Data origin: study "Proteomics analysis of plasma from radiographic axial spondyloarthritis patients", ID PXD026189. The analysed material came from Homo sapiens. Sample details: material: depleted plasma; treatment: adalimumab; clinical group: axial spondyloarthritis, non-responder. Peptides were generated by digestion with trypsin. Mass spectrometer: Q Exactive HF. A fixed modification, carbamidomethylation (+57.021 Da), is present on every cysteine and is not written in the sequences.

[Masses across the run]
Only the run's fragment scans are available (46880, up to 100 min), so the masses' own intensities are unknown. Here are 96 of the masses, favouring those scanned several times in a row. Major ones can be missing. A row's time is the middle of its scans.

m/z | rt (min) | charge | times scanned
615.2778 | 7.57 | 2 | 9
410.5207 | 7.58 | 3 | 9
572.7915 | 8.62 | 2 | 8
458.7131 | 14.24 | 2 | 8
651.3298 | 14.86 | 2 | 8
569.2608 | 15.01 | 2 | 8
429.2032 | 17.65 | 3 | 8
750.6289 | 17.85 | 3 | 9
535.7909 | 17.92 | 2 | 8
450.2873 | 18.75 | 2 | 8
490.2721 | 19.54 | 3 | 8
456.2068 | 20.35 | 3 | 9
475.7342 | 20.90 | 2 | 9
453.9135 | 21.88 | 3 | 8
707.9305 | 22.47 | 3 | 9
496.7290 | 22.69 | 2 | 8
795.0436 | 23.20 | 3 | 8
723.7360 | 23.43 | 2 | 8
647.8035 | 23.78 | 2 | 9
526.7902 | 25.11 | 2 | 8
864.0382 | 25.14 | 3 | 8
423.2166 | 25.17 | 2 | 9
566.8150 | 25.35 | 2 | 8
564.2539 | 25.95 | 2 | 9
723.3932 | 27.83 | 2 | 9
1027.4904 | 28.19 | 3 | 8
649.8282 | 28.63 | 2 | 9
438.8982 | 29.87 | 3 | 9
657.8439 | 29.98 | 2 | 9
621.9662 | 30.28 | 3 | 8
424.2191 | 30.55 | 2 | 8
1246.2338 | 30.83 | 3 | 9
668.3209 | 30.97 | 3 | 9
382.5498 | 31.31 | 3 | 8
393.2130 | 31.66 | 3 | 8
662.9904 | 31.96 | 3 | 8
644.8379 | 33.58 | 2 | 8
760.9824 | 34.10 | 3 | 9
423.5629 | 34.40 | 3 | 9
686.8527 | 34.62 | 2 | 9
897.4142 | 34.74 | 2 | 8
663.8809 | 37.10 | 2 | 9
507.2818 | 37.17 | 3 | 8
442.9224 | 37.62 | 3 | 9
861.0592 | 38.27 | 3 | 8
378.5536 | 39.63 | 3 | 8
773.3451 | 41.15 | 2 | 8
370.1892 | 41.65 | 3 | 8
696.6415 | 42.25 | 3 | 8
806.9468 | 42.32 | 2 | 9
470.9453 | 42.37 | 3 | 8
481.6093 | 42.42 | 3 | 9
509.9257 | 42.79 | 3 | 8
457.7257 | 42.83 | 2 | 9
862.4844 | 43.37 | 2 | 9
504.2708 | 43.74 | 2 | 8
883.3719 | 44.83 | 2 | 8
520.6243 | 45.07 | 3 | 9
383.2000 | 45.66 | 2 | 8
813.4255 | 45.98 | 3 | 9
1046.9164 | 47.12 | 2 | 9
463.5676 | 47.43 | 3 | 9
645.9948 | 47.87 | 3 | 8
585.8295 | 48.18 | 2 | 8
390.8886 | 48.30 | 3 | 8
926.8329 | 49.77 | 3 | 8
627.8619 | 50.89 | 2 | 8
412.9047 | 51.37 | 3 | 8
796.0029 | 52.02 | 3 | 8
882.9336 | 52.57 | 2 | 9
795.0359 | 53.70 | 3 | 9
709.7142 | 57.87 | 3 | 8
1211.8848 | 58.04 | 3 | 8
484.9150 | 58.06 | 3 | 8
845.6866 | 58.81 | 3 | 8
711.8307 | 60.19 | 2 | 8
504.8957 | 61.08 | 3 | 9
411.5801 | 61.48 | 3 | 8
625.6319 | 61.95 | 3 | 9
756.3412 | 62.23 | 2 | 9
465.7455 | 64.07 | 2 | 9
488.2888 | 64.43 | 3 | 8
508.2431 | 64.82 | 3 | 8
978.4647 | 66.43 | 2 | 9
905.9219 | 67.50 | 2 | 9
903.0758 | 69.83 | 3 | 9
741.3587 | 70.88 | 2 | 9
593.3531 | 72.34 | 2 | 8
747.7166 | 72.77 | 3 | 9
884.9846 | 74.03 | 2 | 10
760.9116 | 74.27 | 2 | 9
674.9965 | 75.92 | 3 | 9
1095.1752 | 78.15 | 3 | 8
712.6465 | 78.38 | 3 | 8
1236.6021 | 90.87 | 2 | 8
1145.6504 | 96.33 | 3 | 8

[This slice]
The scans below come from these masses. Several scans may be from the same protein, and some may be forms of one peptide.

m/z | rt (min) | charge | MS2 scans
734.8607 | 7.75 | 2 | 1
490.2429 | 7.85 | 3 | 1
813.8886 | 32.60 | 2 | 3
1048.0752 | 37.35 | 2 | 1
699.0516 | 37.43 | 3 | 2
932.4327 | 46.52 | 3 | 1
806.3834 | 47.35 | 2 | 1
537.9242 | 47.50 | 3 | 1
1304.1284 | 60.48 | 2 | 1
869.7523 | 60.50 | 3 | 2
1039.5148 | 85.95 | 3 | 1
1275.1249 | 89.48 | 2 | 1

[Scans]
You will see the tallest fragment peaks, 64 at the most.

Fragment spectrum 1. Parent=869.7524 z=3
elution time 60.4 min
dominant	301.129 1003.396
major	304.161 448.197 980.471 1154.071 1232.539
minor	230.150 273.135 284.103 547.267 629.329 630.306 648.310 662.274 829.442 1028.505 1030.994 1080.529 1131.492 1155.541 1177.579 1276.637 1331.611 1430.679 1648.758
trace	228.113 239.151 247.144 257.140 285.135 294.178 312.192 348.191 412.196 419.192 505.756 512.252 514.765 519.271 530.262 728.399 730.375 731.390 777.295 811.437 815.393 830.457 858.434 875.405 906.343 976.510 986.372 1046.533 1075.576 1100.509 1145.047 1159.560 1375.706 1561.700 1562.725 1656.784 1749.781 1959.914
Fragment annotation: 304.161: y2 +ER, 419.192: y3 +D, 662.274: y5 +NE, 777.295: y6 +D, 906.343: y7 +E, 1003.396: y8 +P, 1131.492: y9 +K, 1232.539: y10 +T, 1331.611: y11 +V, 1430.679: y12 +V, 1561.700: y13 +M, 1648.758: y14 +S, 1749.781: y15 +T, 875.405: y15++, 1959.914: y17 +PL, 980.471: y17++, 1030.994: y18++ +T, 1080.529: y19++ +V, 1154.071: y20++ +F, 815.393: y21+++ +H, 301.129: b2 +YH, 448.197: b3 +F, 547.267: b4 +V, 648.310: b5 +T, 1046.533: b9, 1177.579: b10 +M, 1276.637: b11 +V, 1375.706: b12 +V, 986.372: y8-NH3, 1145.047: y20-H2O++, 630.306: b5-H2O, 1028.505: b9-H2O, 514.765: b9-H2O++, 1159.560: b10-H2O, 273.135: a2, 519.271: a4, 230.150: int TK, 247.144: int FV, 257.140: int HF-CO, 285.135: int HF, 312.192: int TPL, 348.191: int FVT, 530.262: int PLTSM, 629.329: int PLTSMV
Call: YHFVTPLTSMVVTKPEDNEDER
Assignment confidence: very strong
From: Inter-alpha-trypsin inhibitor heavy chain H3 (ITIH3, Q06033)

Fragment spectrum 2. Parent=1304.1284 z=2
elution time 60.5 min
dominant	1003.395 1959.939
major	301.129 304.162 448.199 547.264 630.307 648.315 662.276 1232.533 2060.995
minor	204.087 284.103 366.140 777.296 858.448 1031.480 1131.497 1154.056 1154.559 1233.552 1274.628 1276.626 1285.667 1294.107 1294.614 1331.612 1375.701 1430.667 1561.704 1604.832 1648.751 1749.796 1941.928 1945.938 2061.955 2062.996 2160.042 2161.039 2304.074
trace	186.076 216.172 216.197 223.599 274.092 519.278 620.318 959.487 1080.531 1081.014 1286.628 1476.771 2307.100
The same neutral mass as scan 1, at another charge and at about the same time. Recurring here: that scan's y11, y12, y13, y14, y15, y17, y19++ and y20++.
Fragment annotation: 304.162: y2 +ER, 662.276: y5 +NED, 777.296: y6 +D, 1003.395: y8 +PE, 1131.497: y9 +K, 1232.533: y10 +T, 1331.612: y11 +V, 1430.667: y12 +V, 1561.704: y13 +M, 1648.751: y14 +S, 1749.796: y15 +T, 1959.939: y17 +PL, 2060.995: y18 +T, 2160.042: y19 +V, 1080.531: y19++, 2307.100: y20 +F, 1154.056: y20++, 301.129: b2 +YH, 448.199: b3 +F, 547.264: b4 +V, 648.315: b5 +T, 858.448: b7 +PL, 959.487: b8 +T, 1276.626: b11 +SMV, 1375.701: b12 +V, 1476.771: b13 +T, 1604.832: b14 +K, 1945.938: b17 +PED, 2304.074: b20 +NED, 1941.928: y17-H2O, 630.307: b5-H2O, 620.318: a5, 1154.559: y20++ isotope, 2161.039: y19 isotope
Call: YHFVTPLTSMVVTKPEDNEDER
Assignment confidence: very strong
From: Inter-alpha-trypsin inhibitor heavy chain H3 (ITIH3, Q06033)

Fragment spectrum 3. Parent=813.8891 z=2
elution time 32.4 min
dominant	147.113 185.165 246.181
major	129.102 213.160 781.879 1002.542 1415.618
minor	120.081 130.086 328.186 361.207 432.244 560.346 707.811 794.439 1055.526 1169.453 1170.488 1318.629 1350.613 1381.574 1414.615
Fragment annotation: 147.113: y1 +K, 246.181: y2 +V, 361.207: y3 +D, 432.244: y4 +A, 560.346: y5 +K, 794.439: y7 +SF, 1055.526: y9 +M[Oxidation]N, 1414.615: y12 +DED, 707.811: y12++, 213.160: b2 +LV, 328.186: b3 +D, 129.102: y1-H2O, 130.086: y1-NH3, 1350.613: y12-CH4SO, 185.165: a2, 120.081: immonium F, 1415.618: y12 isotope
Call: LVDEDM[Oxidation]NSFKADVK
Assignment confidence: very strong
From: Inter-alpha-trypsin inhibitor heavy chain H3 (ITIH3, Q06033)

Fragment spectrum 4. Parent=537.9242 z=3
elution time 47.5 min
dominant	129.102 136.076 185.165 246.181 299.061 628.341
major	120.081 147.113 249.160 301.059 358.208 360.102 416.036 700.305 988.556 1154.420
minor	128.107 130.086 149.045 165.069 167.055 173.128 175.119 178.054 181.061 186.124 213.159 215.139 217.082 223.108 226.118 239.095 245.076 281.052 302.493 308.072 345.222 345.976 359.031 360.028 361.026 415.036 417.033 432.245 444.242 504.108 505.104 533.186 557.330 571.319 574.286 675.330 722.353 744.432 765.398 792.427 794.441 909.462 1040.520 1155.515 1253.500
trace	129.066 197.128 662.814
Against scan 3, the neutral mass is about 15.01 Da lighter. The peaks in common include that scan's b2, y1, y2, y4 and y7. Moved by the same mass, divided by the ion's charge: that scan's y12++ to 700.305.
Fragment annotation: 147.113: y1 +K, 246.181: y2 +V, 432.245: y4 +AD, 794.441: y7 +SFK, 909.462: y8 +N[Deamidated], 700.305: y12++, 213.159: b2 +LV, 129.102: y1-H2O, 130.086: y1-NH3, 185.165: a2, 360.102: int DED, 120.081: immonium F
Call: LVDEDMN[Deamidated]SFKADVK
Assignment confidence: very strong
From: Inter-alpha-trypsin inhibitor heavy chain H3 (ITIH3, Q06033)

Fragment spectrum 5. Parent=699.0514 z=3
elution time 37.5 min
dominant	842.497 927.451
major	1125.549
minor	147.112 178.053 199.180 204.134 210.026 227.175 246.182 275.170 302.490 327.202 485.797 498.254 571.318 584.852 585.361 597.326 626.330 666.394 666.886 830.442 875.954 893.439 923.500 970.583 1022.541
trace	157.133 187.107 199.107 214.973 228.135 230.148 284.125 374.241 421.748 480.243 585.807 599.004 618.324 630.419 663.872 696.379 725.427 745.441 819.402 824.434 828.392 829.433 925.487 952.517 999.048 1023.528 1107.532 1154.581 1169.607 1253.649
Fragment annotation: 147.112: y1 +K, 246.182: y2 +V, 630.419: y6, 745.441: y7 +D, 842.497: y8 +P, 421.748: y8++, 970.583: y9 +K, 485.797: y9++, 584.852: y11++ +PT, 187.107: b2 +VS, 571.318: b5 +DIR, 927.451: b9, 1125.549: b11 +PT, 1253.649: b12 +K, 819.402: b16++, 875.954: b17++ +L, 925.487: b18++ +V, 284.125: b3-H2O, 1107.532: b11-H2O, 618.324: b12-H2O++, 199.107: int PT, 230.148: int TK, 327.202: int PTK, 498.254: int PDATL, 597.326: int PDATLV
Call: VSDIRPGSDPTKPDATLVVK
Assignment confidence: very strong
From: Inter-alpha-trypsin inhibitor heavy chain H3 (ITIH3, Q06033)

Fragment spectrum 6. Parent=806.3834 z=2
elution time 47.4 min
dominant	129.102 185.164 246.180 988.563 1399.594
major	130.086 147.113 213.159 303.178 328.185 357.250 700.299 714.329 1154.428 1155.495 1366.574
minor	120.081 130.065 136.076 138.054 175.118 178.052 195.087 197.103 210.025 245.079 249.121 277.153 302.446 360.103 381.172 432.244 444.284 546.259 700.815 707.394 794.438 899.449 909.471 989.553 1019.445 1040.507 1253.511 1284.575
Same neutral mass as scan 4, in a different charge state and at about the same time. The peaks in common include scan 4's b2, y1, y2, y4, y7, y8 and y12++.
Fragment annotation: 147.113: y1 +K, 246.180: y2 +V, 432.244: y4 +AD, 794.438: y7 +SFK, 909.471: y8 +N[Deamidated], 1040.507: y9 +M, 1284.575: y11 +ED, 1399.594: y12 +D, 700.299: y12++, 213.159: b2 +LV, 328.185: b3 +D, 1366.574: b12, 129.102: y1-H2O, 130.086: y1-NH3, 185.164: a2, 360.103: int DED, 120.081: immonium F
Call: LVDEDMN[Deamidated]SFKADVK
Assignment confidence: very strong
From: Inter-alpha-trypsin inhibitor heavy chain H3 (ITIH3, Q06033)

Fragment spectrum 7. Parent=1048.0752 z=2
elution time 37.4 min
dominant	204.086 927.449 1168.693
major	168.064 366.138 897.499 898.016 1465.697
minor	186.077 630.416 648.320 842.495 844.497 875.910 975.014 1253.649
The same neutral mass as scan 5, in a different charge state and at about the same time. Recurring here: scan 5's b9, b12, y6 and y8.
Fragment annotation: 630.416: y6, 842.495: y8 +PD, 1168.693: y11 +PTK, 897.499: y17++, 927.449: b9, 1253.649: b12 +PTK, 975.014: b19++
Call: VSDIRPGSDPTKPDATLVVK
Assignment confidence: strong
From: Inter-alpha-trypsin inhibitor heavy chain H3 (ITIH3, Q06033)

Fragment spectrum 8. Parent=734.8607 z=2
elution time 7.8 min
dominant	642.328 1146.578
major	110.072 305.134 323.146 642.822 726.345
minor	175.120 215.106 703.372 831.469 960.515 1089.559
Fragment annotation: 175.120: y1 +R, 703.372: y6, 831.469: y7 +K, 960.515: y8 +E, 1089.559: y9 +E, 1146.578: y10 +G, 642.328: y11++ +H, 323.146: b3 +NAH, 305.134: b3-H2O, 726.345: precursor-NH3++, 110.072: immonium H
Call: NAHGEEKENLTAR
Assignment confidence: very strong
From: Inter-alpha-trypsin inhibitor heavy chain H3 (ITIH3, Q06033)

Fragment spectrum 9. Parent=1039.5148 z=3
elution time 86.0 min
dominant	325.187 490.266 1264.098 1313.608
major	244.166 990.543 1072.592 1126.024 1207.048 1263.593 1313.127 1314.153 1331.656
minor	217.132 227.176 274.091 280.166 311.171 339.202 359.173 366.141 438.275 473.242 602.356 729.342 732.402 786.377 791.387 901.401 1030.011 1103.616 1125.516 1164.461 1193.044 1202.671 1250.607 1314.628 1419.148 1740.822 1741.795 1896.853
Fragment annotation: 490.266: y4, 359.173: b3 +VVC, 791.387: b6 +WFV, 1740.822: b15, 1125.516: b20++, 1207.048: b21++ +Y, 1263.593: b22++ +I, 1313.127: b23++ +V, 473.242: y4-NH3, 311.171: int VPN, 325.187: int PNL, 1126.024: b20++ isotope, 1264.098: b22++ isotope
Call: VVCWFVHNNGEGLIDGVHTDYIVPNLF picked at isotope +2
Assignment confidence: strong
From: Inter-alpha-trypsin inhibitor heavy chain H3 (ITIH3, Q06033)

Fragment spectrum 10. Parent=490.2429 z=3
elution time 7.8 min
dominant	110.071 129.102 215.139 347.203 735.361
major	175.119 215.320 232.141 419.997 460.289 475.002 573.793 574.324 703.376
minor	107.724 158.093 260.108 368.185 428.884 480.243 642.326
The same neutral mass as scan 8, at another charge and at about the same time. Shared peaks include scan 8's y1, y6 and y11++.
Fragment annotation: 175.119: y1 +R, 347.203: y3 +TA, 460.289: y4 +L, 574.324: y5 +N, 703.376: y6 +E, 573.793: y10++, 642.326: y11++ +H, 158.093: a2, 215.139: int LT, 110.071: immonium H
Call: NAHGEEKENLTAR
Assignment confidence: very strong
From: Inter-alpha-trypsin inhibitor heavy chain H3 (ITIH3, Q06033)

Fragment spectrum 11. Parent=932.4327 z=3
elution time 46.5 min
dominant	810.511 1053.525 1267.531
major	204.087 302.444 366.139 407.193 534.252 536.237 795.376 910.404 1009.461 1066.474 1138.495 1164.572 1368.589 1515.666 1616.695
Fragment annotation: 407.193: y3 +MEK, 536.237: y4 +E, 795.376: y6 +MK, 910.404: y7 +D, 1009.461: y8 +V, 1138.495: y9 +E, 1267.531: y10 +E, 1368.589: y11 +T, 1515.666: y12 +F, 1616.695: y13 +T, 1066.474: b11
Call: ADVKGHGATNDLTFTEEVDMKEMEK
Assignment confidence: strong
From: Inter-alpha-trypsin inhibitor heavy chain H3 (ITIH3, Q06033)

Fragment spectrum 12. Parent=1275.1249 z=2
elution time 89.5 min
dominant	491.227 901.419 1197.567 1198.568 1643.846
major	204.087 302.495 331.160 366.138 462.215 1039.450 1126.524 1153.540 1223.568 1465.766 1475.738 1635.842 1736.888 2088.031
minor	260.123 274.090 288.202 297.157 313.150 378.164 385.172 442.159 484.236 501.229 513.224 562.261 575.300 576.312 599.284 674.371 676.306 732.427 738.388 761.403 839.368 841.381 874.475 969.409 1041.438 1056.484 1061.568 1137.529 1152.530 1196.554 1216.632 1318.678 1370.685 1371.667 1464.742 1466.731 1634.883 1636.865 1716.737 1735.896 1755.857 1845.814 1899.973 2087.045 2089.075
Fragment annotation: 462.215: y4, 575.300: y5 +L, 674.371: y6 +V, 761.403: y7 +S, 874.475: y8 +L, 1318.678: y12, 1635.842: y15 +GIF, 1736.888: y16 +T, 1899.973: y17 +Y, 260.123: b3 +STA, 331.160: b4 +A, 2088.031: b20, 313.150: b4-H2O
Call: STAAMSTYTGIFTDQ[Deamidated]VLSVLKGEE
Assignment confidence: weak
Competing matches: STAAMSTYTGIFTDQVLSVLKGEE picked at isotope +1, very weak
From: Apolipoprotein C-II (APOC2, P02655), if the peptide is right

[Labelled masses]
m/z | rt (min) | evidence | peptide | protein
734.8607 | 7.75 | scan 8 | NAHGEEKENLTAR | ITIH3
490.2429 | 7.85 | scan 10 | NAHGEEKENLTAR | ITIH3
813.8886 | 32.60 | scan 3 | LVDEDM[Oxidation]NSFKADVK | ITIH3
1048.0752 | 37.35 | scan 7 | VSDIRPGSDPTKPDATLVVK | ITIH3
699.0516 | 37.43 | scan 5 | VSDIRPGSDPTKPDATLVVK | ITIH3
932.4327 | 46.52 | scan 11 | ADVKGHGATNDLTFTEEVDMKEMEK | ITIH3
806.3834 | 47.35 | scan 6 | LVDEDMN[Deamidated]SFKADVK | ITIH3
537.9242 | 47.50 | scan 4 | LVDEDMN[Deamidated]SFKADVK | ITIH3
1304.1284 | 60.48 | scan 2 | YHFVTPLTSMVVTKPEDNEDER | ITIH3
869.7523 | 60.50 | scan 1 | YHFVTPLTSMVVTKPEDNEDER | ITIH3
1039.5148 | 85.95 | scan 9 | VVCWFVHNNGEGLIDGVHTDYIVPNLF picked at isotope +2 | ITIH3
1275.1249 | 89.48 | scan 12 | STAAMSTYTGIFTDQ[Deamidated]VLSVLKGEE (only a guess) | APOC2, if the peptide is right

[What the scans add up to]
- Scans 1, 2, 3, 4, 5, 6, 7, 8, 9, 10 and 11: 6 peptides of Inter-alpha-trypsin inhibitor heavy chain H3 (ITIH3, Q06033). These scans cover residues 507-541, 572-584, 592-613, 821-840 and 864-890 of its 890 residues.